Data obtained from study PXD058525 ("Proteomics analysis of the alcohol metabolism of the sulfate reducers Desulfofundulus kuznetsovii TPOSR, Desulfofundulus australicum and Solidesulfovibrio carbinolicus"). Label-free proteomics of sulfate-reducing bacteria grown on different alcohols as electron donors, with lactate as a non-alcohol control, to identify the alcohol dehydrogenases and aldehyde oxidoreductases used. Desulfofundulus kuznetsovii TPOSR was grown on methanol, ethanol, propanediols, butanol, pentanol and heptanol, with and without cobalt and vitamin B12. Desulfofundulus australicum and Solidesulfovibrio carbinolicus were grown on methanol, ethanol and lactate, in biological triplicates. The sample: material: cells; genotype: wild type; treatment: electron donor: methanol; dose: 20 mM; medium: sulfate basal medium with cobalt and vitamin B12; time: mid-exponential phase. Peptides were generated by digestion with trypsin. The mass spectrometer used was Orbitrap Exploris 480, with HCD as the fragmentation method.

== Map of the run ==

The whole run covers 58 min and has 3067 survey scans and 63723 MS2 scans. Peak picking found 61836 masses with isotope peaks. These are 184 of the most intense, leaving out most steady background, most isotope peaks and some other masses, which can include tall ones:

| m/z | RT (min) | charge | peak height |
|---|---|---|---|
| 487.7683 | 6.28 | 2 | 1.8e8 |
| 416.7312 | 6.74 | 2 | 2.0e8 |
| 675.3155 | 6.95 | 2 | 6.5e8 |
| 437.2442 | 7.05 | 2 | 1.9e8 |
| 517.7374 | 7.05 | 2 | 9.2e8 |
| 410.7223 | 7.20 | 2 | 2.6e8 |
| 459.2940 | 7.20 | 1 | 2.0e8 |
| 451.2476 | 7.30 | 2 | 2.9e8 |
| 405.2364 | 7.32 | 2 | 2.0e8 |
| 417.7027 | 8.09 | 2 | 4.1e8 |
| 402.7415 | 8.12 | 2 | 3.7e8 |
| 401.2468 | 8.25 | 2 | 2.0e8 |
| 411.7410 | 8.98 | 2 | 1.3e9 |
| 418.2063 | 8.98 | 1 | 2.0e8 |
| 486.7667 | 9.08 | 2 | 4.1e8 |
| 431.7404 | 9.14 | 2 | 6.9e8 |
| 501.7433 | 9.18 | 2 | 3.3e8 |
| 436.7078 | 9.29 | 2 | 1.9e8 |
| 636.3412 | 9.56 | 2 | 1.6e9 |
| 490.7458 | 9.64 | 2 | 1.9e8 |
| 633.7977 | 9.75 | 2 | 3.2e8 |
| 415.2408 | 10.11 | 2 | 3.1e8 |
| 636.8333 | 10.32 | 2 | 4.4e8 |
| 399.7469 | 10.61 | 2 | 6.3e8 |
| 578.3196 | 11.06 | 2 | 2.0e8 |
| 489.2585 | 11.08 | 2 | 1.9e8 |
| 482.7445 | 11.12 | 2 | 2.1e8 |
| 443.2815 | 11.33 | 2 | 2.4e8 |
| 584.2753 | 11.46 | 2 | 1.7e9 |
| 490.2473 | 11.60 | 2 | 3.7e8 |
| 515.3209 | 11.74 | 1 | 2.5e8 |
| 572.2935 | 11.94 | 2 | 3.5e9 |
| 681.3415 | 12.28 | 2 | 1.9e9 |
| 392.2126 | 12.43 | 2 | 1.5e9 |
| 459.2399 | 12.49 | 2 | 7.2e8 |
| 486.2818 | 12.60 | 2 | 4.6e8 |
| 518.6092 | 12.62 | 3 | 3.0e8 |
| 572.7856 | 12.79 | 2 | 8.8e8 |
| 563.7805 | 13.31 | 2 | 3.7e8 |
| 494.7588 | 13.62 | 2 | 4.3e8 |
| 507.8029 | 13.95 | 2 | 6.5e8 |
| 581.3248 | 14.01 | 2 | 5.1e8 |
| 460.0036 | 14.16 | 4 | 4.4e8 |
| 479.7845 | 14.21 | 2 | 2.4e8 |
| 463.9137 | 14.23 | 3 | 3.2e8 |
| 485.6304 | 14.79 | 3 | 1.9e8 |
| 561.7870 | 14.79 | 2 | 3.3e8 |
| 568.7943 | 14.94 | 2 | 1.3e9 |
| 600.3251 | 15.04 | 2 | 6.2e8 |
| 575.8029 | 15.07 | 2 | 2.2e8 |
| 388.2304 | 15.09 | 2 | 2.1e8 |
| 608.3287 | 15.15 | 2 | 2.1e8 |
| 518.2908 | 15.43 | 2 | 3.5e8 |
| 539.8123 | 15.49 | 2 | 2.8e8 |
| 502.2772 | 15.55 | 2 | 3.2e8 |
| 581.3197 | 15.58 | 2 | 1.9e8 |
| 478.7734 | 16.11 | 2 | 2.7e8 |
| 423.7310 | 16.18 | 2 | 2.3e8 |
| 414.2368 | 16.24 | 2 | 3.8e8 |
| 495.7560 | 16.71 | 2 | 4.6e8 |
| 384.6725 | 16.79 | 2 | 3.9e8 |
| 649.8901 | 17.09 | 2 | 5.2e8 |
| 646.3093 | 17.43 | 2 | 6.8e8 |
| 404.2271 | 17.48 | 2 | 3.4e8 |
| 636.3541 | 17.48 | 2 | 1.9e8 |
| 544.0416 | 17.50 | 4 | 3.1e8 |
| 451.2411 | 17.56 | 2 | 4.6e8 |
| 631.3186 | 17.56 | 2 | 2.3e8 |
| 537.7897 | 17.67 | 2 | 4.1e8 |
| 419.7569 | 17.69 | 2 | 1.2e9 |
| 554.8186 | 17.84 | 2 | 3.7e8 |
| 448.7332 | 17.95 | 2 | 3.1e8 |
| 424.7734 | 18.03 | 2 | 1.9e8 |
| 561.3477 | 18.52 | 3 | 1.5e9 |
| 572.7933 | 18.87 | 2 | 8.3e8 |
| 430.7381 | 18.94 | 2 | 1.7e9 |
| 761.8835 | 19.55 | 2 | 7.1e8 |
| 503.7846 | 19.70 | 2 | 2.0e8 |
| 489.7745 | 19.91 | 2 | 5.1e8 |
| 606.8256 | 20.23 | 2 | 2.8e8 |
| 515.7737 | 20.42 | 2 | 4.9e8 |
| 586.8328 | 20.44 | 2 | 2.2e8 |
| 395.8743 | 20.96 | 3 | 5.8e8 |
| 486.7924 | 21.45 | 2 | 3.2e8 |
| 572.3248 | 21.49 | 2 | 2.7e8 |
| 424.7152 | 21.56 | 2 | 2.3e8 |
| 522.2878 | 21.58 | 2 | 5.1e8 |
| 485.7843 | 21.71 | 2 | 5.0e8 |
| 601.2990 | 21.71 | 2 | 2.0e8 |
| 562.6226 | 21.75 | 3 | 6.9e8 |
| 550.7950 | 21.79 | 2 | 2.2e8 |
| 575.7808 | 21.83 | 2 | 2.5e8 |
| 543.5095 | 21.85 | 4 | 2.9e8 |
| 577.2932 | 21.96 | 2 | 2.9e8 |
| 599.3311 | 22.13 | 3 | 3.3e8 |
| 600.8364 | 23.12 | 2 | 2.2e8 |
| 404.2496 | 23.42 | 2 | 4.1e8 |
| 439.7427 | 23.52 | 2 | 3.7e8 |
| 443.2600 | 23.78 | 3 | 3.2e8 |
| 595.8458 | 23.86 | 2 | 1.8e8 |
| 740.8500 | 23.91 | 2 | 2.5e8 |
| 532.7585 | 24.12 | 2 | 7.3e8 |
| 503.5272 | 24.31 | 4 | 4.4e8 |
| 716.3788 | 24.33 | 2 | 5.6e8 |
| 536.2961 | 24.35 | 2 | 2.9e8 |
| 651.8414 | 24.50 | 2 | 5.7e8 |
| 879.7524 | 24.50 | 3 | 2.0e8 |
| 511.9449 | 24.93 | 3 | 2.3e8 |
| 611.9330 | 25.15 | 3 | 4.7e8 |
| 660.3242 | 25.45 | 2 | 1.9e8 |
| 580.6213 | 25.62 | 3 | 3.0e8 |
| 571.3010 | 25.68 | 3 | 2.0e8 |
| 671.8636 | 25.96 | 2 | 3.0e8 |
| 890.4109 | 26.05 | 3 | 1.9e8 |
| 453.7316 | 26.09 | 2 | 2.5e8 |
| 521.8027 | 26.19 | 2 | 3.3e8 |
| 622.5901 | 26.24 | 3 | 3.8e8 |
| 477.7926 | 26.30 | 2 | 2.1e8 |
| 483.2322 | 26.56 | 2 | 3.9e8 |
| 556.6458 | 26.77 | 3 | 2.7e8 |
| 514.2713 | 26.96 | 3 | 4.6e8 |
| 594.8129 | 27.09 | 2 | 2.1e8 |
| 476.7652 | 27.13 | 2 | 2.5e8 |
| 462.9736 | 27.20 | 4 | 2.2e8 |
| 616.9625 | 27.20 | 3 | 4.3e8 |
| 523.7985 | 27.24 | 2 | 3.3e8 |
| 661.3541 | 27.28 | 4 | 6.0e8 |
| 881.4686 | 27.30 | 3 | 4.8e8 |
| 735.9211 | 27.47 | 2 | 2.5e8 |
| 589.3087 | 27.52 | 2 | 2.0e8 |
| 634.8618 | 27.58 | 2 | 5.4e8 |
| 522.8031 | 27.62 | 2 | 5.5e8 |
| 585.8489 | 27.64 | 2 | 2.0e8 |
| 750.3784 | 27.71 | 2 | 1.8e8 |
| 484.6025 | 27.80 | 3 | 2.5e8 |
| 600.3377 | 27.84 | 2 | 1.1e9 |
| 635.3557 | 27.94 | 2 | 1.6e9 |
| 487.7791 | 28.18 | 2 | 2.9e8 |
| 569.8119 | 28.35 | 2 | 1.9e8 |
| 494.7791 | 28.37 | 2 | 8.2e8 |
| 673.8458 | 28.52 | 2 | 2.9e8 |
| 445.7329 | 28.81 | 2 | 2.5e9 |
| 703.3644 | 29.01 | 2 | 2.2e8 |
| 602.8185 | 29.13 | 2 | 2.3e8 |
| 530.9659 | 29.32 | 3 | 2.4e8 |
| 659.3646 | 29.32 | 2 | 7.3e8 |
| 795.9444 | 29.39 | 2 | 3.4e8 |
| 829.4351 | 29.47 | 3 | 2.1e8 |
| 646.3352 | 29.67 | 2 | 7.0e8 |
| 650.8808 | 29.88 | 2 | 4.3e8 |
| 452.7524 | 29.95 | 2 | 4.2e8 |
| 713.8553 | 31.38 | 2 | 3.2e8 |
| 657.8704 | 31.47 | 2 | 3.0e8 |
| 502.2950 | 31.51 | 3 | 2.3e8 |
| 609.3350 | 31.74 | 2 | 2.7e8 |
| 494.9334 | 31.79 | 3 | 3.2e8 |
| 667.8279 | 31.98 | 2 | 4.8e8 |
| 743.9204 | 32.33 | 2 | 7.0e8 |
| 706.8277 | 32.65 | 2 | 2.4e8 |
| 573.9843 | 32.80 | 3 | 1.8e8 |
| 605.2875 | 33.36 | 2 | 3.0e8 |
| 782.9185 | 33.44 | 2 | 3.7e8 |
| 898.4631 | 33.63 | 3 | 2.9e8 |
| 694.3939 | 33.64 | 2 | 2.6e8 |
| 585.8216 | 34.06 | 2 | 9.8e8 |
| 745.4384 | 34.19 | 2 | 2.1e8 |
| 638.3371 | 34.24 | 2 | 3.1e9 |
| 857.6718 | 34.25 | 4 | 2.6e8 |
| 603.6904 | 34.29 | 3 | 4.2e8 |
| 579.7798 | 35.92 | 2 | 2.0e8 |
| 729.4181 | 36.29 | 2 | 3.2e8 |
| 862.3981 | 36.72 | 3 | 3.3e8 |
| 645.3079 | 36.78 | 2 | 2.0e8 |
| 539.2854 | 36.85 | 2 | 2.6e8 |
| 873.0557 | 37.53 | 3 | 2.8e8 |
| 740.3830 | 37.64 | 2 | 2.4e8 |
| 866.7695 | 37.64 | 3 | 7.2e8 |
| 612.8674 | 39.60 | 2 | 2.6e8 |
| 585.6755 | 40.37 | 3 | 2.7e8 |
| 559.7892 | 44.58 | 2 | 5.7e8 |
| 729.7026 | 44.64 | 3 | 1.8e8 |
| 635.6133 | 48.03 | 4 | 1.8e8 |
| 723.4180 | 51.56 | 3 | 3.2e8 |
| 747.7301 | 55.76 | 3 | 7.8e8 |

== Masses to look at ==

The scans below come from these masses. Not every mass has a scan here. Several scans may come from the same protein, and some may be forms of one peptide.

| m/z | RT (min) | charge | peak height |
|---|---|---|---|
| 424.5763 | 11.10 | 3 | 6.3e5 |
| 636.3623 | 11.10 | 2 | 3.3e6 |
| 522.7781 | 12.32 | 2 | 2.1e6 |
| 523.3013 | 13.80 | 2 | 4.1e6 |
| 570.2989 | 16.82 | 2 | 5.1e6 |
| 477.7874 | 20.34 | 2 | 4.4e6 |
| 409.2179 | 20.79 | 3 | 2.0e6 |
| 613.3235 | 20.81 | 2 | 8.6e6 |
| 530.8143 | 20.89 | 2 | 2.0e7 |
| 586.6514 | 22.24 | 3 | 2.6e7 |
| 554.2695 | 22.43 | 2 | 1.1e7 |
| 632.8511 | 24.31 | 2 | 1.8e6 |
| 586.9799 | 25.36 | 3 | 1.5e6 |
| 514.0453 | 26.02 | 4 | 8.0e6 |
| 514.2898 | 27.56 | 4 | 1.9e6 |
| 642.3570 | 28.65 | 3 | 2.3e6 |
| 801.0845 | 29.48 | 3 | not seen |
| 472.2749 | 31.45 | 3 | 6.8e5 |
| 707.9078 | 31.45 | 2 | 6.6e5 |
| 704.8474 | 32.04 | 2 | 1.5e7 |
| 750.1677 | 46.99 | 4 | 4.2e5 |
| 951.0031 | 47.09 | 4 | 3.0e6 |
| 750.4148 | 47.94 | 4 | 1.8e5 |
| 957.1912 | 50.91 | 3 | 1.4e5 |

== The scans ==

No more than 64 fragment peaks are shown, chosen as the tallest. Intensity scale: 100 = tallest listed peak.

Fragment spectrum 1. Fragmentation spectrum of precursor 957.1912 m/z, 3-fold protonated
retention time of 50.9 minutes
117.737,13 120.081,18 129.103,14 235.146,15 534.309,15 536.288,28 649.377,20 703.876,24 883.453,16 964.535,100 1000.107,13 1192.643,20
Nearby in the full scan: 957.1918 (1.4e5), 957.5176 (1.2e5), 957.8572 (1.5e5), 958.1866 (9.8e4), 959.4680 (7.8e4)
Assigned peaks: 536.288 is y4, 649.377 is y5 +L, 964.535 is y8 +PAF, 1192.643 is y10 +DI, 534.309 is b5, 703.876 is b14²⁺, 120.081 is Imm-F
Best hit: HSPLVLGVGVGENFLASDIPAFLPYTR [60%]
From: Glutamine--fructose-6-phosphate aminotransferase [isomerizing] (glmS, A0A4P6HLN2, Solidesulfovibrio carbinolicus), if the peptide is right

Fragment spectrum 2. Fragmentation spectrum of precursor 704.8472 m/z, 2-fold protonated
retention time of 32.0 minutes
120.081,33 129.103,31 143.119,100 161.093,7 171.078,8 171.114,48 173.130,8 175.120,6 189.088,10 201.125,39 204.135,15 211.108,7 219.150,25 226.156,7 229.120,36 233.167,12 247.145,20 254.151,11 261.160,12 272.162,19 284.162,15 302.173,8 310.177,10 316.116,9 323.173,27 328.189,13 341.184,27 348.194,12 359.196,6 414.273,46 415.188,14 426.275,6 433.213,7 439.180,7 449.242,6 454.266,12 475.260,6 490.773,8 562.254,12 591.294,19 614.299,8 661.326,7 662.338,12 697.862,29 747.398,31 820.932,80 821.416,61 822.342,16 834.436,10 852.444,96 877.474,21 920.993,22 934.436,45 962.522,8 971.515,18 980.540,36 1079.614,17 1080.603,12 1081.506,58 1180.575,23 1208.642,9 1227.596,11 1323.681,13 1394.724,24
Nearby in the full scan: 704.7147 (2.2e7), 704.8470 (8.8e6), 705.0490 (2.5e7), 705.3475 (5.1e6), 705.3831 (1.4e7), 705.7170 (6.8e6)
Assigned peaks: 175.120 is y1 +R, 591.294 is y5, 934.436 is y8 +LDD, 1081.506 is y9 +F, 1180.575 is y10 +V, 229.120 is b2 +EV, 328.189 is b3 +V, 475.260 is b4 +F, 211.108 is b2-H2O, 310.177 is b3-H2O, 201.125 is a2, 120.081 is Imm-F
Best hit: EVVFLDDGEMVR [90%]
From: Glutamine--fructose-6-phosphate aminotransferase [isomerizing] (glmS, A0A4P6HLN2, Solidesulfovibrio carbinolicus)

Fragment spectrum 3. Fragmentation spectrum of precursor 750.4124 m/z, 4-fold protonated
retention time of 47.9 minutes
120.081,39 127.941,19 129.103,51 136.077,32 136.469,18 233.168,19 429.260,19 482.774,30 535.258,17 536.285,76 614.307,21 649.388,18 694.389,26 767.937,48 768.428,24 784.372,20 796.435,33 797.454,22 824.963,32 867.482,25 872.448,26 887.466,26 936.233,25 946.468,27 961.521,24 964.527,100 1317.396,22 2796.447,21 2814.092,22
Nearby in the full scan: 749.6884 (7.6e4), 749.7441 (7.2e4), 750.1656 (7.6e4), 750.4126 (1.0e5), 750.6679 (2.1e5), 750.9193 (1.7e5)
Assigned peaks: 536.285 is y4, 796.435 is y6 +FL, 867.482 is y7 +A, 964.527 is y8 +P, 482.774 is y8²⁺, 768.428 is b15²⁺, 824.963 is b16²⁺ +L, 961.521 is b19²⁺ +ASD, 120.081 is Imm-F, 136.077 is Imm-Y
Best hit: KHSPLVLGVGVGEN(+0.98)FLASDIPAFLPYTR [45%]
From: Glutamine--fructose-6-phosphate aminotransferase [isomerizing] (glmS, A0A4P6HLN2, Solidesulfovibrio carbinolicus), if the peptide is right

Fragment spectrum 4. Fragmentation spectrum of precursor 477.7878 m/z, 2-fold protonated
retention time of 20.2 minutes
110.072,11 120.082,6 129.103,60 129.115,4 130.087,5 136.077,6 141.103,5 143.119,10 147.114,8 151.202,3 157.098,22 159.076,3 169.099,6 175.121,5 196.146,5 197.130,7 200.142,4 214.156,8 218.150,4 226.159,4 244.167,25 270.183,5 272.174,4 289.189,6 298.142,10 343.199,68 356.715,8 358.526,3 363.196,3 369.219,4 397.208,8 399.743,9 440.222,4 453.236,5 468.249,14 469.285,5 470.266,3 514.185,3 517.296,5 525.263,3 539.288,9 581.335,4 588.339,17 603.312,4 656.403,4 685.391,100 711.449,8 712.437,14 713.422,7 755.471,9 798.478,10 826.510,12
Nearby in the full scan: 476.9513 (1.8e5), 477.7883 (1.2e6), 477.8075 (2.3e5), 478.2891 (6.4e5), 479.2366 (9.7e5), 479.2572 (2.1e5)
Assigned peaks: 147.114 is y1 +K, 218.150 is y2 +A, 289.189 is y3 +A, 517.296 is y5 +EV, 588.339 is y6 +A, 685.391 is y7 +P, 343.199 is y7²⁺, 798.478 is y8 +L, 399.743 is y8²⁺, 157.098 is b2 +GV, 270.183 is b3 +L, 130.087 is y1-NH3, 200.142 is y2-H2O, 129.103 is a2, 141.103 is int PA-CO, 169.099 is int PA, 298.142 is int PAE, 397.208 is int PAEV, 468.249 is int PAEVA, 539.288 is int PAEVAA
Best hit: GVLPAEVAAK [99%]
From: Glutamine--fructose-6-phosphate aminotransferase [isomerizing] (glmS, A0A4P6HLN2, Solidesulfovibrio carbinolicus)

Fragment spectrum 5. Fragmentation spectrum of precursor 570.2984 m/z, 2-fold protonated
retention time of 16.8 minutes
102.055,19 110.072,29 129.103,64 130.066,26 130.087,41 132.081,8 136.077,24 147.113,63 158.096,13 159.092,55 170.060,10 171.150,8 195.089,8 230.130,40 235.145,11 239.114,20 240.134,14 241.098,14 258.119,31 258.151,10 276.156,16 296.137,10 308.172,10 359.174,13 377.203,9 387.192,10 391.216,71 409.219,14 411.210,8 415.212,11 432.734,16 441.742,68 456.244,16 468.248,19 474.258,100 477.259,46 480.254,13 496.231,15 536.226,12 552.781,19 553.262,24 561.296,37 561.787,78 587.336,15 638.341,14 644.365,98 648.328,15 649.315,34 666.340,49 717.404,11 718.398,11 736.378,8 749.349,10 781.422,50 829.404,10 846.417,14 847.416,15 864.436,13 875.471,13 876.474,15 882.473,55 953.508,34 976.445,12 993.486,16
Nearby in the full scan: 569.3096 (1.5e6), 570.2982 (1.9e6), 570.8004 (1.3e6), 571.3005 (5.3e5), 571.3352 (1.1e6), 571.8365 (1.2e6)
Assigned peaks: 147.113 is y1 +K, 276.156 is y2 +E, 377.203 is y3 +T, 474.258 is y4 +P, 587.336 is y5 +L, 644.365 is y6 +G, 781.422 is y7 +H, 391.216 is y7²⁺, 882.473 is y8 +T, 441.742 is y8²⁺, 953.508 is y9 +A, 477.259 is y9²⁺, 359.174 is b3 +WAT, 496.231 is b4 +H, 666.340 is b6 +GL, 864.436 is b8 +PT, 993.486 is b9 +E, 129.103 is y1-H2O, 130.087 is y1-NH3, 456.244 is y4-H2O, 432.734 is y8-H2O²⁺, 468.248 is y9-H2O²⁺, 648.328 is b6-H2O, 230.130 is a2, 638.341 is a6, 561.296 is p-H2O²⁺, 561.787 is p-NH3²⁺, 195.089 is int HG, 239.114 is int TH, 296.137 is int THG, 308.172 is int HGL, 409.219 is int THGL, 102.055 is Imm-E, 110.072 is Imm-H, 159.092 is Imm-W
Best hit: WATHGLPTEK [99%]
From: Glutamine--fructose-6-phosphate aminotransferase [isomerizing] (glmS, A0A4P6HLN2, Solidesulfovibrio carbinolicus)

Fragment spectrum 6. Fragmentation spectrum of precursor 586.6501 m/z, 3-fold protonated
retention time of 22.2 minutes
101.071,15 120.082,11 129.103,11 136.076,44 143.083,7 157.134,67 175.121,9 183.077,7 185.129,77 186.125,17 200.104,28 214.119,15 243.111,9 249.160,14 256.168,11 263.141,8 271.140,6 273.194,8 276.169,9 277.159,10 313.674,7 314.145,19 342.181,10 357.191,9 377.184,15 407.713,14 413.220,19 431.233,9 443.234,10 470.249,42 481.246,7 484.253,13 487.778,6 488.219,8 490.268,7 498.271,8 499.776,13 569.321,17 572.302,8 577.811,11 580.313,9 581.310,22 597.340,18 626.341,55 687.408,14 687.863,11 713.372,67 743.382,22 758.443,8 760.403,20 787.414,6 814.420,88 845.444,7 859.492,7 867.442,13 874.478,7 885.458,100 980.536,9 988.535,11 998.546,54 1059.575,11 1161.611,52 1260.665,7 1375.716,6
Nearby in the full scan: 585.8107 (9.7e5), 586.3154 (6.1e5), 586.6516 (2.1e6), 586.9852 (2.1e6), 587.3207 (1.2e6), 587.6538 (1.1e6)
Assigned peaks: 175.121 is y1 +R, 276.169 is y2 +T, 470.249 is y4 +GH, 569.321 is y5 +V, 626.341 is y6 +G, 313.674 is y6²⁺, 713.372 is y7 +S, 357.191 is y7²⁺, 814.420 is y8 +T, 407.713 is y8²⁺, 885.458 is y9 +A, 443.234 is y9²⁺, 998.546 is y10 +L, 499.776 is y10²⁺, 1161.611 is y11 +Y, 581.310 is y11²⁺, 1260.665 is y12 +V, 687.863 is y13²⁺ +N, 787.414 is y15²⁺ +AQ, 185.129 is b2 +LA, 256.168 is b3 +A, 498.271 is b5 +QN, 597.340 is b6 +V, 760.403 is b7 +Y, 867.442 is y9-H2O, 980.536 is y10-H2O, 572.302 is y11-H2O²⁺, 481.246 is b5-NH3, 580.313 is b6-NH3, 743.382 is b7-NH3, 157.134 is a2, 143.083 is int AA, 186.125 is int NV-CO, 200.104 is int AQ, 214.119 is int NV, 243.111 is int QN, 249.160 is int YL-CO, 263.141 is int VY, 271.140 is int AAQ, 277.159 is int YL, 342.181 is int QNV, 377.184 is int NVY, 413.220 is int AQNV, 490.268 is int NVYL, 101.071 is Imm-Q, 136.076 is Imm-Y
Best hit: LAAQNVYLATSGVGHTR [99%]
From: Glutamine--fructose-6-phosphate aminotransferase [isomerizing] (glmS, A0A4P6HLN2, Solidesulfovibrio carbinolicus)

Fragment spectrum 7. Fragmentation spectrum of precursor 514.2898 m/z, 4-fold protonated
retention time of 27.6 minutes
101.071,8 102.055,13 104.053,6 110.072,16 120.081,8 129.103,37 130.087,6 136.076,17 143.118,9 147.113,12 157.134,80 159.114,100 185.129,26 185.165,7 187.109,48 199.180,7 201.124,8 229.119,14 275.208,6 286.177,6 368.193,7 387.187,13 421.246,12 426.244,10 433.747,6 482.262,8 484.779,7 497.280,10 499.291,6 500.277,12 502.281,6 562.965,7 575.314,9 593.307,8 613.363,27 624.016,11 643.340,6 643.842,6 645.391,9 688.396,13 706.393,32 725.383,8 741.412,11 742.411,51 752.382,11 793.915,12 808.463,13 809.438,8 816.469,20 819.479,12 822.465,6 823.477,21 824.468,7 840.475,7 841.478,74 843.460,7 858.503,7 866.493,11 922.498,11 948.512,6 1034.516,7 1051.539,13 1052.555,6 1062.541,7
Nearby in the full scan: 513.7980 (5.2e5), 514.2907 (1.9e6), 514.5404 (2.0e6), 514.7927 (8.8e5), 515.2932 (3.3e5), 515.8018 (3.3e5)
Assigned peaks: 147.113 is y1 +K, 275.208 is y2 +K, 645.391 is y5 +QEI, 808.463 is y6 +Y, 922.498 is y7 +N, 1051.539 is y8 +E, 725.383 is y12²⁺, 793.915 is y13²⁺ +H, 843.460 is y14²⁺ +V, 624.016 is y16³⁺ +AL, 185.129 is b2 +AI, 129.103 is y1-H2O, 130.087 is y1-NH3, 1034.516 is y8-NH3, 157.134 is a2, 499.291 is int QEIK, 101.071 is Imm-Q, 102.055 is Imm-E, 110.072 is Imm-H, 136.076 is Imm-Y
Best hit: AIALVHN(+0.98)GIIENYQEIKK [95%]
From: Glutamine--fructose-6-phosphate aminotransferase [isomerizing] (glmS, A0A4P6HLN2, Solidesulfovibrio carbinolicus)

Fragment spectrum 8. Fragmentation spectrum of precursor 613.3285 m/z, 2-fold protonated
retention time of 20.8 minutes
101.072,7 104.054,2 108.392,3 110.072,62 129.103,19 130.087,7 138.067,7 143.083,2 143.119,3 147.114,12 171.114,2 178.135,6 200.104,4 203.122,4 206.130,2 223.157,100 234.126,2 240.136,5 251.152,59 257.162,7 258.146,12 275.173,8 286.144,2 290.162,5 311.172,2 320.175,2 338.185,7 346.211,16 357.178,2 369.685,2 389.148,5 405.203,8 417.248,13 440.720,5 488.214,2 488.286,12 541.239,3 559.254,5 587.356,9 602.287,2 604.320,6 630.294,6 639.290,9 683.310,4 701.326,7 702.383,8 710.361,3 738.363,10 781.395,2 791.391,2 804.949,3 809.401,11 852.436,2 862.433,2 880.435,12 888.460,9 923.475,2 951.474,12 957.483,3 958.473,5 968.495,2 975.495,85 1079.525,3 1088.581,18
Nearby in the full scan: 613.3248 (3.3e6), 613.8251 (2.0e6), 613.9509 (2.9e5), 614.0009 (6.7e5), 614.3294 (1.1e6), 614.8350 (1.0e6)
Assigned peaks: 147.114 is y1 +K, 275.173 is y2 +Q, 346.211 is y3 +A, 417.248 is y4 +A, 488.286 is y5 +A, 587.356 is y6 +V, 702.383 is y7 +D, 888.460 is y8 +W, 975.495 is y9 +S, 1088.581 is y10 +I, 251.152 is b2 +HI, 338.185 is b3 +S, 639.290 is b5 +WD, 738.363 is b6 +V, 369.685 is b6²⁺, 809.401 is b7 +A, 405.203 is b7²⁺, 880.435 is b8 +A, 440.720 is b8²⁺, 951.474 is b9 +A, 1079.525 is b10 +Q, 129.103 is y1-H2O, 130.087 is y1-NH3, 257.162 is y2-H2O, 258.146 is y2-NH3, 957.483 is y9-H2O, 958.473 is y9-NH3, 320.175 is b3-H2O, 791.391 is b7-H2O, 862.433 is b8-H2O, 223.157 is a2, 852.436 is a8, 923.475 is a9, 604.320 is p-H2O²⁺, 143.083 is int AA, 143.119 is int VA-CO, 171.114 is int VA, 200.104 is int AQ, 286.144 is int DVA, 357.178 is int DVAA, 389.148 is int SWD, 488.214 is int SWDV, 101.072 is Imm-Q, 110.072 is Imm-H
Best hit: HISWDVAAAQK [90%]
From: Glutamine--fructose-6-phosphate aminotransferase [isomerizing] (glmS, A0A4P6HLN2, Solidesulfovibrio carbinolicus)

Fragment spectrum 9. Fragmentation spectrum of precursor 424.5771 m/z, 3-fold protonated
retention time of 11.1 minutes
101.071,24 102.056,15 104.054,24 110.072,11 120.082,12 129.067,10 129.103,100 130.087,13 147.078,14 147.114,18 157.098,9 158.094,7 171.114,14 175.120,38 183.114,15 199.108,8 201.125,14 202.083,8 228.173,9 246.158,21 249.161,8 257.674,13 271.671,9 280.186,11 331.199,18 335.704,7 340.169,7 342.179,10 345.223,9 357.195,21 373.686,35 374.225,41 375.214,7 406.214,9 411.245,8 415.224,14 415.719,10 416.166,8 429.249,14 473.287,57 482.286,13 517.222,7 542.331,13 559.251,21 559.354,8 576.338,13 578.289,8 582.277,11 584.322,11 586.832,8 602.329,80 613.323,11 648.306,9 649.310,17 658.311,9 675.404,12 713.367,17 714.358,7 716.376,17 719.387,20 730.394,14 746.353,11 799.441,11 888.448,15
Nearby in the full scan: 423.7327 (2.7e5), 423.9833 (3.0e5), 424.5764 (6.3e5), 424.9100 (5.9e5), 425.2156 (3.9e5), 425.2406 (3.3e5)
Assigned peaks: 175.120 is y1 +R, 246.158 is y2 +A, 374.225 is y3 +Q, 473.287 is y4 +V, 602.329 is y5 +E, 730.394 is y6 +Q, 586.832 is y10²⁺, 228.173 is b2 +VK, 429.249 is b4 +SN, 542.331 is b5 +L, 271.671 is b5²⁺, 335.704 is b6²⁺ +Q, 799.441 is b7 +E, 158.094 is y1-NH3, 357.195 is y3-NH3, 584.322 is y5-H2O, 713.367 is y6-NH3, 411.245 is b4-H2O, 101.071 is Imm-Q, 102.056 is Imm-E
Best hit: VKSNLQEVQAR [99%]
From: Glutamine--fructose-6-phosphate aminotransferase [isomerizing] (glmS, A0A4P6HLN2, Solidesulfovibrio carbinolicus)

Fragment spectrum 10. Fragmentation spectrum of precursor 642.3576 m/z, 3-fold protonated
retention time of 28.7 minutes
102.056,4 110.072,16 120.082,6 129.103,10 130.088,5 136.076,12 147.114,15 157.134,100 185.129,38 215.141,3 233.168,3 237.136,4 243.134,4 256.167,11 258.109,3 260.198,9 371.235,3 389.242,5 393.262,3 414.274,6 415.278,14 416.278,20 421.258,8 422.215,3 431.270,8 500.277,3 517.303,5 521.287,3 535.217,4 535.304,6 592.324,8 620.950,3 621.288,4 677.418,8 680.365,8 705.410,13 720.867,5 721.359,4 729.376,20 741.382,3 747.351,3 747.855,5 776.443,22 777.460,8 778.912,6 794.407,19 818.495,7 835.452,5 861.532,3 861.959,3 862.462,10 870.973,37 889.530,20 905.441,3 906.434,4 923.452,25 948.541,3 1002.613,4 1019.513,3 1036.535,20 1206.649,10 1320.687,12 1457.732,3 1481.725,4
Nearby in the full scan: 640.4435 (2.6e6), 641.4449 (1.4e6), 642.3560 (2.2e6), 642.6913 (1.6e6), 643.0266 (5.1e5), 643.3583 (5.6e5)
Compared with scan 7, the neutral mass is about 129.08 Da lighter. Recurring here: scan 7's b2 and y1. Shifted by that mass, divided by the ion's charge: scan 7's y13²⁺ to 729.376 (y12²⁺ here), y14²⁺ to 778.912 (y13²⁺ here).
Assigned peaks: 147.114 is y1 +K, 260.198 is y2 +I, 389.242 is y3 +E, 517.303 is y4 +Q, 680.365 is y5 +Y, 794.407 is y6 +N, 923.452 is y7 +E, 1036.535 is y8 +I, 1206.649 is y10 +GI, 1320.687 is y11 +N, 1457.732 is y12 +H, 729.376 is y12²⁺, 778.912 is y13²⁺ +V, 835.452 is y14²⁺ +L, 870.973 is y15²⁺ +A, 185.129 is b2 +AI, 256.167 is b3 +A, 776.443 is b8, 889.530 is b9 +I, 1002.613 is b10 +I, 129.103 is y1-H2O, 130.088 is y1-NH3, 371.235 is y3-H2O, 500.277 is y4-NH3, 905.441 is y7-H2O, 906.434 is y7-NH3, 1019.513 is y8-NH3, 720.867 is y12-NH3²⁺, 861.959 is y15-H2O²⁺, 862.462 is y15-NH3²⁺, 157.134 is a2, 861.532 is a9, 215.141 is int IE-CO, 237.136 is int VH, 243.134 is int IE, 258.109 is int QE, 421.258 is int ALVH, 422.215 is int HNGI, 535.217 is int ENYQ, 102.056 is Imm-E, 110.072 is Imm-H, 136.076 is Imm-Y
Best hit: AIALVHNGIIENYQEIK [99%]
From: Glutamine--fructose-6-phosphate aminotransferase [isomerizing] (glmS, A0A4P6HLN2, Solidesulfovibrio carbinolicus)

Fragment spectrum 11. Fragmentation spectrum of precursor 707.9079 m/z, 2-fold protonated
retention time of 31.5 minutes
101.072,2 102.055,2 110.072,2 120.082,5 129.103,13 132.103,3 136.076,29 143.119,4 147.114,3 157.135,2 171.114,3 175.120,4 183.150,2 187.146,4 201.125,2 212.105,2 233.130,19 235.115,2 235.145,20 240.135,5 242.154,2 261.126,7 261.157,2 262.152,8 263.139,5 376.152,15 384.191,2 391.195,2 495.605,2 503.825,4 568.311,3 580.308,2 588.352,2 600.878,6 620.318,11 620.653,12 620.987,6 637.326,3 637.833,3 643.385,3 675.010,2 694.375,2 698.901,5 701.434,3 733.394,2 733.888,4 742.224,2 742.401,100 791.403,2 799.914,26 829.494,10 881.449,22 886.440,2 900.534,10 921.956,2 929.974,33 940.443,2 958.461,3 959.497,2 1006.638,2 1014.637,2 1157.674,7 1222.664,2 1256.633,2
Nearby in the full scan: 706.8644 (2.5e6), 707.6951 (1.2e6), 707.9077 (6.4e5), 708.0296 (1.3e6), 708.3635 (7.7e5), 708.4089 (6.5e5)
Assigned peaks: 175.120 is y1 +R, 588.352 is y6, 701.434 is y7 +L, 829.494 is y9 +GA, 900.534 is y10 +A, 1157.674 is y13 +GSL, 643.385 is y14²⁺ +K, 240.135 is b2-H2O, 384.191 is b4-H2O, 568.311 is b6-H2O, 1222.664 is b14-H2O, 102.055 is a1, 698.901 is p-H2O²⁺
Best hit: EKGSLAGALSAALAR [90%]
From: Glutamine--fructose-6-phosphate aminotransferase [isomerizing] (glmS, A0A4P6HLN2, Solidesulfovibrio carbinolicus)

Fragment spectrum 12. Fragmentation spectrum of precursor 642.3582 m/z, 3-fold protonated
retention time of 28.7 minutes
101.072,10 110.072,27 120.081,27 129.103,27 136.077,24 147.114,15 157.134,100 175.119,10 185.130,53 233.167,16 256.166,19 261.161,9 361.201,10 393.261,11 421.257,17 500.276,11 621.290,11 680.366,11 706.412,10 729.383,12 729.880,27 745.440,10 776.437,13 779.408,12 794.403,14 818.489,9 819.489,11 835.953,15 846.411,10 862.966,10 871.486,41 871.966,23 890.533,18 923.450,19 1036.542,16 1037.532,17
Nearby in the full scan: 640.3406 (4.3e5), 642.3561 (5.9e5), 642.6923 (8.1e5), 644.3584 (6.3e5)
Same precursor as scan 10 and at about the same time. Shared peaks include that scan's b3, b8, y1, y5, y6, y7, y8 and y12²⁺.
Assigned peaks: 147.114 is y1 +K, 680.366 is y5, 794.403 is y6 +N, 923.450 is y7 +E, 1036.542 is y8 +I, 729.383 is y12²⁺, 185.130 is b2 +AI, 256.166 is b3 +A, 776.437 is b8, 129.103 is y1-H2O, 500.276 is y4-NH3, 157.134 is a2, 421.257 is int ALVH, 101.072 is Imm-Q, 110.072 is Imm-H, 136.077 is Imm-Y
Best hit: AIALVHNGIIENYQEIK [99%]
From: Glutamine--fructose-6-phosphate aminotransferase [isomerizing] (glmS, A0A4P6HLN2, Solidesulfovibrio carbinolicus)

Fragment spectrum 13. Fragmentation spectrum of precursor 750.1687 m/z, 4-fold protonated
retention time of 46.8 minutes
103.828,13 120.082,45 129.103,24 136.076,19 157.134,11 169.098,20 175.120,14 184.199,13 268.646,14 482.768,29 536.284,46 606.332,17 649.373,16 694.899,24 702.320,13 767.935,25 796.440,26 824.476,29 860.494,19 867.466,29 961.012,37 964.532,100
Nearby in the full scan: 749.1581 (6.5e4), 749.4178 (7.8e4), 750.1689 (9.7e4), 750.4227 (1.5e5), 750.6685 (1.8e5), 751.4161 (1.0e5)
Assigned peaks: 175.120 is y1 +R, 536.284 is y4 +PYT, 268.646 is y4²⁺, 649.373 is y5 +L, 796.440 is y6 +F, 867.466 is y7 +A, 964.532 is y8 +P, 482.768 is y8²⁺, 767.935 is b15²⁺, 824.476 is b16²⁺ +L, 961.012 is b19²⁺ +ASD, 169.098 is int PA, 120.082 is Imm-F, 136.076 is Imm-Y
Best hit: KHSPLVLGVGVGENFLASDIPAFLPYTR [90%]
From: Glutamine--fructose-6-phosphate aminotransferase [isomerizing] (glmS, A0A4P6HLN2, Solidesulfovibrio carbinolicus)

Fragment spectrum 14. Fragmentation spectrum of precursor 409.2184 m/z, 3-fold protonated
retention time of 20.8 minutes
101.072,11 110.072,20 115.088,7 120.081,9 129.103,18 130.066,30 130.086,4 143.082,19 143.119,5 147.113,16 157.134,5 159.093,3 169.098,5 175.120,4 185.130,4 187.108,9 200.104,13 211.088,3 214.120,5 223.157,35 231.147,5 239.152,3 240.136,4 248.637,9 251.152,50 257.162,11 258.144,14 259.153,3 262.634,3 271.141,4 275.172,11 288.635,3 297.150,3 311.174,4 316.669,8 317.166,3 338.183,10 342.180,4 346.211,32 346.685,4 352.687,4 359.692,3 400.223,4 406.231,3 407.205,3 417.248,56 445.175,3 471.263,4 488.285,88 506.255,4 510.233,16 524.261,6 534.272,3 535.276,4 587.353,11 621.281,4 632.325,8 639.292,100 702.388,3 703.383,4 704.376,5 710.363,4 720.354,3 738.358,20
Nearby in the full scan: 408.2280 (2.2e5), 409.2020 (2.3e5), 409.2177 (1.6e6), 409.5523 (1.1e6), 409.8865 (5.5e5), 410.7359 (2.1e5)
The same neutral mass as scan 8, in a different charge state and at about the same time. Shared peaks include that scan's b6, y1, y2, y3, y4, y5, y6 and y7.
Assigned peaks: 147.113 is y1 +K, 275.172 is y2 +Q, 346.211 is y3 +A, 417.248 is y4 +A, 488.285 is y5 +A, 587.353 is y6 +V, 702.388 is y7 +D, 251.152 is b2 +HI, 338.183 is b3 +S, 524.261 is b4 +W, 262.634 is b4²⁺, 639.292 is b5 +D, 738.358 is b6 +V, 129.103 is y1-H2O, 130.086 is y1-NH3, 257.162 is y2-H2O, 258.144 is y2-NH3, 400.223 is y4-NH3, 471.263 is y5-NH3, 506.255 is b4-H2O, 621.281 is b5-H2O, 720.354 is b6-H2O, 223.157 is a2, 710.363 is a6, 115.088 is int AA-CO, 143.082 is int AA, 200.104 is int AQ, 214.120 is int AAA, 271.141 is int AAQ, 342.180 is int AAAQ, 101.072 is Imm-Q, 110.072 is Imm-H, 159.093 is Imm-W
Best hit: HISWDVAAAQK [99%]
From: Glutamine--fructose-6-phosphate aminotransferase [isomerizing] (glmS, A0A4P6HLN2, Solidesulfovibrio carbinolicus)

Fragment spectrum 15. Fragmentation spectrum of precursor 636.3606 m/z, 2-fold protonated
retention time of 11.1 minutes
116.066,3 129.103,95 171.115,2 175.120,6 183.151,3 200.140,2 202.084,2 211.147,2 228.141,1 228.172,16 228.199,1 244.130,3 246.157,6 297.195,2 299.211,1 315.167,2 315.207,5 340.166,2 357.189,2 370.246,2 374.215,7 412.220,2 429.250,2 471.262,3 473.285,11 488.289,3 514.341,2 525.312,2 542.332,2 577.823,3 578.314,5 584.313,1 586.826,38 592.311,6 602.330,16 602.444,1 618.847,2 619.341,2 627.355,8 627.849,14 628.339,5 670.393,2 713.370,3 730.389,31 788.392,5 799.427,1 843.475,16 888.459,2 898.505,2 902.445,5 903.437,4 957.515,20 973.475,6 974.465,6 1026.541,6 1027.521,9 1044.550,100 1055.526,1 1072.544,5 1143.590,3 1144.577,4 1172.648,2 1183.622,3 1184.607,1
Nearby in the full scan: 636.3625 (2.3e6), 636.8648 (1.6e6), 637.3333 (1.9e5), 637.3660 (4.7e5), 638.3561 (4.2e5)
Same neutral mass as scan 9, in a different charge state and at about the same time. Recurring here: that scan's b7, y1, y2, y3, y4, y5, y6 and y10²⁺.
Assigned peaks: 175.120 is y1 +R, 246.157 is y2 +A, 374.215 is y3 +Q, 473.285 is y4 +V, 602.330 is y5 +E, 730.389 is y6 +Q, 843.475 is y7 +L, 957.515 is y8 +N, 1044.550 is y9 +S, 1172.648 is y10 +K, 586.826 is y10²⁺, 228.172 is b2 +VK, 315.207 is b3 +S, 429.250 is b4 +N, 542.332 is b5 +L, 670.393 is b6 +Q, 799.427 is b7 +E, 898.505 is b8 +V, 357.189 is y3-NH3, 584.313 is y5-H2O, 713.370 is y6-NH3, 1026.541 is y9-H2O, 1027.521 is y9-NH3, 577.823 is y10-H2O²⁺, 578.314 is y10-NH3²⁺, 211.147 is b2-NH3, 297.195 is b3-H2O, 412.220 is b4-NH3, 525.312 is b5-NH3, 514.341 is a5, 627.355 is p-H2O²⁺, 627.849 is p-NH3²⁺, 202.084 is int SN, 315.167 is int SNL
Best hit: VKSNLQEVQAR [99%]
From: Glutamine--fructose-6-phosphate aminotransferase [isomerizing] (glmS, A0A4P6HLN2, Solidesulfovibrio carbinolicus)
Likely also present: KAVANGQDIEAR, charge 2, m/z 636.34; its peaks: 200.140 is b2, 299.211 is b3, 370.246 is b4, 488.289 is y4, 788.392 is y7, 902.445 is y8, 973.475 is y9, 1072.544 is y10

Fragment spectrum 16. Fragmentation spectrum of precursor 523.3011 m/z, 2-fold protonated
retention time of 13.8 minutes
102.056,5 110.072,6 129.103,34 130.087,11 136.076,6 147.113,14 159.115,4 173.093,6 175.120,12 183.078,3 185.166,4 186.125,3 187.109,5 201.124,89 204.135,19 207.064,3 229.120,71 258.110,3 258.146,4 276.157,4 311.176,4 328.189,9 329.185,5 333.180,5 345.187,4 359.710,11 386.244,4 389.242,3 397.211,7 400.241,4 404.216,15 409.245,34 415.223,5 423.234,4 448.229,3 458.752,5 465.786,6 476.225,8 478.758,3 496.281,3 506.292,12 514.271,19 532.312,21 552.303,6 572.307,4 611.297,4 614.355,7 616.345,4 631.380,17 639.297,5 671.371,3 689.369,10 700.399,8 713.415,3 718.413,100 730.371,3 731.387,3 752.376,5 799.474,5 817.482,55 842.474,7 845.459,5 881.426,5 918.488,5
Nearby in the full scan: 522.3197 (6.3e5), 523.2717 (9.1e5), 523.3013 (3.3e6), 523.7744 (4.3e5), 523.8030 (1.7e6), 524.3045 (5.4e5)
Assigned peaks: 147.113 is y1 +K, 204.135 is y2 +G, 333.180 is y3 +E, 404.216 is y4 +A, 532.312 is y5 +K, 631.380 is y6 +V, 718.413 is y7 +S, 359.710 is y7²⁺, 817.482 is y8 +V, 409.245 is y8²⁺, 465.786 is y9²⁺ +L, 229.120 is b2 +DL, 328.189 is b3 +V, 415.223 is b4 +S, 842.474 is b8, 129.103 is y1-H2O, 130.087 is y1-NH3, 186.125 is y2-H2O, 187.109 is y2-NH3, 258.146 is y5-NH3²⁺, 614.355 is y6-NH3, 700.399 is y7-H2O, 799.474 is y8-H2O, 400.241 is y8-H2O²⁺, 397.211 is b4-H2O, 496.281 is b5-H2O, 201.124 is a2, 329.185 is int KAE, 386.244 is int SVKA, 102.056 is Imm-E
Best hit: DLVSVKAEGK [99%]
From: Glutamine--fructose-6-phosphate aminotransferase [isomerizing] (glmS, A0A4P6HLN2, Solidesulfovibrio carbinolicus)
Likely also present: EAGVHYLEK, charge 2, m/z 523.27; its peaks: 258.110 is b3, 276.157 is y2, 389.242 is y3, 552.303 is y4, 689.369 is y5, 845.459 is y7

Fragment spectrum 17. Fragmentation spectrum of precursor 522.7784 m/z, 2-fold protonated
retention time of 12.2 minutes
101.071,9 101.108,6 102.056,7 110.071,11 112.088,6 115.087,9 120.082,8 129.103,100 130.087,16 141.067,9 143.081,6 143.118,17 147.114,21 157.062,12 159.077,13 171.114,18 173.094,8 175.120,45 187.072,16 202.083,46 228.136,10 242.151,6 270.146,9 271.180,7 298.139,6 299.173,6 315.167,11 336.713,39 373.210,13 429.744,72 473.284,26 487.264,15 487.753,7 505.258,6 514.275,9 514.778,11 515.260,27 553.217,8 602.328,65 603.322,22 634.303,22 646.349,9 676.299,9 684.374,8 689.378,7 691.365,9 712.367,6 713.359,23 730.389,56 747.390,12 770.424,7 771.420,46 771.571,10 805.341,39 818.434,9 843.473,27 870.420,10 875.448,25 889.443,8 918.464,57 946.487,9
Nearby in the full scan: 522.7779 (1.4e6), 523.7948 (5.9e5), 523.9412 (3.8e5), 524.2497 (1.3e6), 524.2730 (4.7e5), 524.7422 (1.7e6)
Relative to scan 15, this peptide measures about 227.16 Da lighter. Recurring here: scan 15's y1, y4, y5, y6 and y7. Moved by the same mass: scan 15's b4 to 202.083 (b2 here), b5 to 315.167 (b3 here).
Assigned peaks: 175.120 is y1 +R, 473.284 is y4 +VQA, 602.328 is y5 +E, 730.389 is y6 +Q, 843.473 is y7 +L, 202.083 is b2 +SN, 315.167 is b3 +L, 713.359 is y6-NH3, 298.139 is b3-NH3, 101.071 is Imm-Q, 102.056 is Imm-E, 112.088 is Imm-R-NH3
Best hit: SNLQEVQAR [99%]
From: Glutamine--fructose-6-phosphate aminotransferase [isomerizing] (glmS, A0A4P6HLN2, Solidesulfovibrio carbinolicus)
Likely also present: VAGAIASEEAK, charge 2, m/z 523.28; its peaks: 147.114 is y1, 171.114 is b2, 228.136 is b3, 299.173 is b4, 634.303 is y6, 747.390 is y7, 875.448 is y9, 946.487 is y10

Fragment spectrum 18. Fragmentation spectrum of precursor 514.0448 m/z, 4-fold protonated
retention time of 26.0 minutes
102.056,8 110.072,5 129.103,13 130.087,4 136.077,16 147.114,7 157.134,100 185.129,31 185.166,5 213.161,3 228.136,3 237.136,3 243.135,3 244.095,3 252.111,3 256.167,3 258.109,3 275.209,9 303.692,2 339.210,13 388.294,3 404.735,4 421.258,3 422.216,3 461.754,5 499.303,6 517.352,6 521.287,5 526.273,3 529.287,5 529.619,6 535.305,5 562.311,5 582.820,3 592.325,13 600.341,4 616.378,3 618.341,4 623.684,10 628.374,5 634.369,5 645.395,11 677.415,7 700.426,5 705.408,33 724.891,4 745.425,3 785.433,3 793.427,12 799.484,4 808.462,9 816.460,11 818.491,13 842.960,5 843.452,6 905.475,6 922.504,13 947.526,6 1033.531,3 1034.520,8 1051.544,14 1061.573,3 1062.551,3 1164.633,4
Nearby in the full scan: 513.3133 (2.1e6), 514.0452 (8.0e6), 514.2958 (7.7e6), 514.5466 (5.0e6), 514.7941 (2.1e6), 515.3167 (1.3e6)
Relative to scan 7, this peptide measures about 0.98 Da lighter. Shared peaks include that scan's b2, y1, y2, y5, y6, y7 and y8. Moved by the same mass, divided by the ion's charge: scan 7's y12²⁺ to 724.891, y13²⁺ to 793.427, y14²⁺ to 842.960, y16³⁺ to 623.684.
Assigned peaks: 147.114 is y1 +K, 275.209 is y2 +K, 388.294 is y3 +I, 645.395 is y5 +QE, 808.462 is y6 +Y, 404.735 is y6²⁺, 922.504 is y7 +N, 461.754 is y7²⁺, 1051.544 is y8 +E, 526.273 is y8²⁺, 1164.633 is y9 +I, 582.820 is y9²⁺, 724.891 is y12²⁺ +NGI, 793.427 is y13²⁺ +H, 529.287 is y13³⁺, 842.960 is y14²⁺ +V, 562.311 is y14³⁺, 623.684 is y16³⁺ +AL, 185.129 is b2 +AI, 256.167 is b3 +A, 129.103 is y1-H2O, 130.087 is y1-NH3, 628.374 is y5-NH3, 905.475 is y7-NH3, 1033.531 is y8-H2O, 1034.520 is y8-NH3, 157.134 is a2, 185.166 is int LV-CO, 213.161 is int LV, 237.136 is int VH, 243.135 is int IE, 244.095 is int EN, 252.111 is int HN, 258.109 is int QE, 421.258 is int ALVH, 422.216 is int HNGI, 102.056 is Imm-E, 110.072 is Imm-H, 136.077 is Imm-Y, 529.619 is y13³⁺ 13C
Best hit: AIALVHNGIIENYQEIKK [99%]
From: Glutamine--fructose-6-phosphate aminotransferase [isomerizing] (glmS, A0A4P6HLN2, Solidesulfovibrio carbinolicus)

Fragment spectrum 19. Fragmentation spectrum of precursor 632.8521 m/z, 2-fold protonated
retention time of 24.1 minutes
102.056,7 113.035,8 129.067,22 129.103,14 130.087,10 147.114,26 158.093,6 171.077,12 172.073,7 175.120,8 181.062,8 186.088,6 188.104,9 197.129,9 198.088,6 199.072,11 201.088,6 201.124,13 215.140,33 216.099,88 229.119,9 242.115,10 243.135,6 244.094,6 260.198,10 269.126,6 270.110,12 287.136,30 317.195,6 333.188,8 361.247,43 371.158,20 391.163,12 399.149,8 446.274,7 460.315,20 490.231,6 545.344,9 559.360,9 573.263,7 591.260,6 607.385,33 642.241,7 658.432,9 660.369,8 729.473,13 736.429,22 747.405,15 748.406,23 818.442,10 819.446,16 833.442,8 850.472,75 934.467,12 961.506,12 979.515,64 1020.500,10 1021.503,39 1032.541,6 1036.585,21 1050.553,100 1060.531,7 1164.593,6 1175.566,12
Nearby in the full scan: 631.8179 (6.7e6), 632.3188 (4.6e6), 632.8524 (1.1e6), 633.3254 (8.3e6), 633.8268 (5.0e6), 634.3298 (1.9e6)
Assigned peaks: 175.120 is y1 +R, 559.360 is y5, 658.432 is y6 +V, 729.473 is y7 +A, 1036.585 is y10 +GSY, 229.119 is b2 +VE, 158.093 is y1-NH3, 201.124 is a2, 102.056 is Imm-E
Best hit: VEGSYAVVVVSR [80%]
From: Glutamine--fructose-6-phosphate aminotransferase [isomerizing] (glmS, A0A4P6HLN2, Solidesulfovibrio carbinolicus), if the peptide is right
Likely also present: ELSDASDVLSAR, charge 2, m/z 631.82; its peaks: 243.135 is b2, 333.188 is y3, 446.274 is y4, 545.344 is y5, 660.369 is y6, 747.405 is y7, 818.442 is y8, 1020.500 is y10

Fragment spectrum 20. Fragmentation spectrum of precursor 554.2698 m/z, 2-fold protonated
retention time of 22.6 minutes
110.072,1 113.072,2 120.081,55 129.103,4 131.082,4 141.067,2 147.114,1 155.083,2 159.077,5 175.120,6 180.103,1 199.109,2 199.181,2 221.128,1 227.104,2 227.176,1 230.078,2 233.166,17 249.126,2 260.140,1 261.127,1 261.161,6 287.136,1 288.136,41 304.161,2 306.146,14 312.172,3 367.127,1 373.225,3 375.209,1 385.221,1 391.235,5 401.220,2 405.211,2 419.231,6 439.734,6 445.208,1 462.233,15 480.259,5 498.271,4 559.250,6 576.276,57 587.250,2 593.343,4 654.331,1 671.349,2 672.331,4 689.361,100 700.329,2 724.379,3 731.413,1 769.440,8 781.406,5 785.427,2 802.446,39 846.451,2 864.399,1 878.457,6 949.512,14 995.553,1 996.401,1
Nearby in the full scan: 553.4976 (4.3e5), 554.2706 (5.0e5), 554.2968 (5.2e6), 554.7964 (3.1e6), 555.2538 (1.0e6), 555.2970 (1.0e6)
Assigned peaks: 175.120 is y1 +R, 480.259 is y4 +YAA, 593.343 is y5 +L, 724.379 is y6 +M, 781.406 is y7 +G, 878.457 is y8 +P, 439.734 is y8²⁺, 230.078 is b2 +DN, 367.127 is b4-NH3
Best hit: DNPGMLYAAR [90%]
From: Glutamine--fructose-6-phosphate aminotransferase [isomerizing] (glmS, A0A4P6HLN2, Solidesulfovibrio carbinolicus)
Likely also present: GTFIINGTER, charge 2, m/z 554.30; its peaks: 159.077 is b2, 304.161 is y2, 306.146 is b3, 405.211 is y3, 419.231 is b4, 462.233 is y4, 576.276 is y5, 689.361 is y6, 802.446 is y7, 949.512 is y8

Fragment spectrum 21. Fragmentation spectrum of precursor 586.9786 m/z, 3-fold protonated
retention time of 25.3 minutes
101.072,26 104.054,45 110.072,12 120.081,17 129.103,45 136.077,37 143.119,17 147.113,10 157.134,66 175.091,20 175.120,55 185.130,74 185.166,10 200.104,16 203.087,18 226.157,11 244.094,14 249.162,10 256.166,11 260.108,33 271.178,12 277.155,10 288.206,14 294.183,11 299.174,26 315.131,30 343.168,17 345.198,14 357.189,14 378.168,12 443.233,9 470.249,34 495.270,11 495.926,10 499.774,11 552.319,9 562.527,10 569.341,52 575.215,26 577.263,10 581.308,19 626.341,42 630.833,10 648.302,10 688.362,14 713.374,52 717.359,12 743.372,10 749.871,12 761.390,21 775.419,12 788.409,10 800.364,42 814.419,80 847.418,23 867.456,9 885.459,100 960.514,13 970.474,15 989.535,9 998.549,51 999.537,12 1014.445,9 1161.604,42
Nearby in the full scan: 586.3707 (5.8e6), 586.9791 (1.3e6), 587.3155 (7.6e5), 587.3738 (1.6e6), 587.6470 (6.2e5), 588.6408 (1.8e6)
Against scan 6, this peptide measures about 0.99 Da heavier. Recurring here: scan 6's y7²⁺, y8, y9, y9²⁺, y10, y10²⁺, y11 and y11²⁺. Shifted by that mass, divided by the ion's charge: that scan's b7 to 761.390, y13²⁺ to 688.362.
Assigned peaks: 175.120 is y1 +R, 470.249 is y4 +GHT, 626.341 is y6 +GV, 713.374 is y7 +S, 357.189 is y7²⁺, 814.419 is y8 +T, 885.459 is y9 +A, 443.233 is y9²⁺, 998.549 is y10 +L, 499.774 is y10²⁺, 1161.604 is y11 +Y, 581.308 is y11²⁺, 630.833 is y12²⁺ +V, 688.362 is y13²⁺ +N(+0.98), 185.130 is b2 +LA, 256.166 is b3 +A, 761.390 is b7, 867.456 is y9-H2O, 743.372 is b7-H2O, 157.134 is a2, 200.104 is int AQ, 244.094 is int QN(+0.98), 249.162 is int YL-CO, 277.155 is int YL, 315.131 is int AQN(+0.98), 378.168 is int N(+0.98)VY, 101.072 is Imm-Q, 110.072 is Imm-H, 136.077 is Imm-Y
Best hit: LAAQN(+0.98)VYLATSGVGHTR [95%]
From: Glutamine--fructose-6-phosphate aminotransferase [isomerizing] (glmS, A0A4P6HLN2, Solidesulfovibrio carbinolicus)

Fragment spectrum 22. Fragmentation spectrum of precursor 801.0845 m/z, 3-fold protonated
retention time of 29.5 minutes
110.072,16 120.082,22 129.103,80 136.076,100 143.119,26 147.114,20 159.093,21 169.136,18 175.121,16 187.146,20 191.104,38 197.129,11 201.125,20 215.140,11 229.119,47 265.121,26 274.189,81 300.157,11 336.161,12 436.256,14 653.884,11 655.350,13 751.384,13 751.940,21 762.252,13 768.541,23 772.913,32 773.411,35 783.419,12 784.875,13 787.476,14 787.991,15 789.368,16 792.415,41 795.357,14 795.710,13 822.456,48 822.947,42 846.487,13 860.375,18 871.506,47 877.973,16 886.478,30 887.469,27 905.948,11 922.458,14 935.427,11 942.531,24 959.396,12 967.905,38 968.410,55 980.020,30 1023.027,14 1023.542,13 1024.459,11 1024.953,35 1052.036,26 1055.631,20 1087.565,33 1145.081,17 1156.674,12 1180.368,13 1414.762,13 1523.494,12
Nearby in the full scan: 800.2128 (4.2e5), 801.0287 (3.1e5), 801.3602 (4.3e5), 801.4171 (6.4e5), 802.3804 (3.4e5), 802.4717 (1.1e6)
Assigned peaks: 175.121 is y1 +R, 274.189 is y2 +V, 871.506 is y7, 436.256 is y7²⁺, 1055.631 is y9 +LA, 1156.674 is y10 +T, 772.913 is y14²⁺, 822.456 is y15²⁺ +V, 886.478 is y16²⁺ +Q, 1023.027 is y18²⁺ +SW, 229.119 is b2 +ID, 300.157 is b3 +A, 201.125 is a2, 159.093 is Imm-W, 773.411 is y14²⁺ 13C
Best hit: IDAGSWQVMDAATLAPKEKDVR [99%]
From: Glutamine--fructose-6-phosphate aminotransferase [isomerizing] (glmS, A0A4P6HLN2, Solidesulfovibrio carbinolicus)

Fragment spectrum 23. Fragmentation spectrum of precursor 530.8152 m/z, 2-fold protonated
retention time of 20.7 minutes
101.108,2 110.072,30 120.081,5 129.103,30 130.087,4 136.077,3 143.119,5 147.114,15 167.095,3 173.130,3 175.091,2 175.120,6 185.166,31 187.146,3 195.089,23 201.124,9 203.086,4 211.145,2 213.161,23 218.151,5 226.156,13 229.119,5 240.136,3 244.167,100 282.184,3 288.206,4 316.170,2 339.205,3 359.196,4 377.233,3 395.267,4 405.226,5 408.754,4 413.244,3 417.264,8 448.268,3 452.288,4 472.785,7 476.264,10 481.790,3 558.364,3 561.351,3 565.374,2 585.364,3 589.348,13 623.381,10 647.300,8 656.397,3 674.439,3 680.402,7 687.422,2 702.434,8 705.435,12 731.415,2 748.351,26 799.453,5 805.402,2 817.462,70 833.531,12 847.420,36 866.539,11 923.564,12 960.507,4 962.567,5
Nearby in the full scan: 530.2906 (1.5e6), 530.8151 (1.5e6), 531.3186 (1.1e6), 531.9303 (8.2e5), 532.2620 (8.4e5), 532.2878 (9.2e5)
Assigned peaks: 147.114 is y1 +K, 244.167 is y2 +P, 359.196 is y3 +D, 585.364 is y5 +LI, 656.397 is y6 +A, 866.539 is y8 +PI, 923.564 is y9 +G, 195.089 is b2 +HG, 405.226 is b4 +PI, 476.264 is b5 +A, 589.348 is b6 +L, 702.434 is b7 +I, 817.462 is b8 +D, 129.103 is y1-H2O, 130.087 is y1-NH3, 226.156 is y2-H2O, 799.453 is b8-H2O, 167.095 is a2, 377.233 is a4, 448.268 is a5, 561.351 is a6, 674.439 is a7, 201.124 is int ID-CO, 211.145 is int PI, 229.119 is int ID, 282.184 is int PIA, 339.205 is int GPIA, 395.267 is int PIAL, 413.244 is int ALID, 623.381 is int PIALID, 101.108 is Imm-K, 110.072 is Imm-H
Best hit: HGPIALIDPK [99%]
From: Glutamine--fructose-6-phosphate aminotransferase [isomerizing] (glmS, A0A4P6HLN2, Solidesulfovibrio carbinolicus)

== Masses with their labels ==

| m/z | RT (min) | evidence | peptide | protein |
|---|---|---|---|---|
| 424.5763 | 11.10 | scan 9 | VKSNLQEVQAR | glmS |
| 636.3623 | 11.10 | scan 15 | VKSNLQEVQAR | glmS |
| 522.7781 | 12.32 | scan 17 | SNLQEVQAR | glmS |
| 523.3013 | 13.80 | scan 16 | DLVSVKAEGK | glmS |
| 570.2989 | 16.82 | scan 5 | WATHGLPTEK | glmS |
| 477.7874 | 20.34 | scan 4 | GVLPAEVAAK | glmS |
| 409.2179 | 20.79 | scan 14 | HISWDVAAAQK | glmS |
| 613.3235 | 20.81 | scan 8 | HISWDVAAAQK | glmS |
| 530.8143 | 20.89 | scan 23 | HGPIALIDPK | glmS |
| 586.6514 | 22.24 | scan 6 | LAAQNVYLATSGVGHTR | glmS |
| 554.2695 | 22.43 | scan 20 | DNPGMLYAAR | glmS |
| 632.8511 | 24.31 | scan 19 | VEGSYAVVVVSR (uncertain) | glmS, if the peptide is right |
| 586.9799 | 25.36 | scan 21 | LAAQN(+0.98)VYLATSGVGHTR | glmS |
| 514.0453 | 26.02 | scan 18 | AIALVHNGIIENYQEIKK | glmS |
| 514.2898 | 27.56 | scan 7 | AIALVHN(+0.98)GIIENYQEIKK | glmS |
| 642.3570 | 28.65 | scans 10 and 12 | AIALVHNGIIENYQEIK | glmS |
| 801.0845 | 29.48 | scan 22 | IDAGSWQVMDAATLAPKEKDVR | glmS |
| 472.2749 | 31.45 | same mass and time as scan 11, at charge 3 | EKGSLAGALSAALAR | glmS |
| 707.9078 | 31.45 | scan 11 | EKGSLAGALSAALAR | glmS |
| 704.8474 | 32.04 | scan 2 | EVVFLDDGEMVR | glmS |
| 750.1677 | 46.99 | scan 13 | KHSPLVLGVGVGENFLASDIPAFLPYTR | glmS |
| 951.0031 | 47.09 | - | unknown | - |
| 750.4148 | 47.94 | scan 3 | KHSPLVLGVGVGEN(+0.98)FLASDIPAFLPYTR (only a guess) | glmS, if the peptide is right |
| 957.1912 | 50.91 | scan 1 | HSPLVLGVGVGENFLASDIPAFLPYTR (uncertain) | glmS, if the peptide is right |

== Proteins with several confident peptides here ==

- Scans 2, 4, 5, 6, 7, 8, 9, 10, 11, 12, 13, 14, 15, 16, 17, 18, 20, 21, 22 and 23: 15 peptides of Glutamine--fructose-6-phosphate aminotransferase [isomerizing] (glmS, A0A4P6HLN2, Solidesulfovibrio carbinolicus). These scans cover residues 41-50, 58-84, 95-112, 140-154, 167-249, 424-433, 506-515 and 531-541 of its 607 residues. Scans 1, 3 and 19 may belong here too.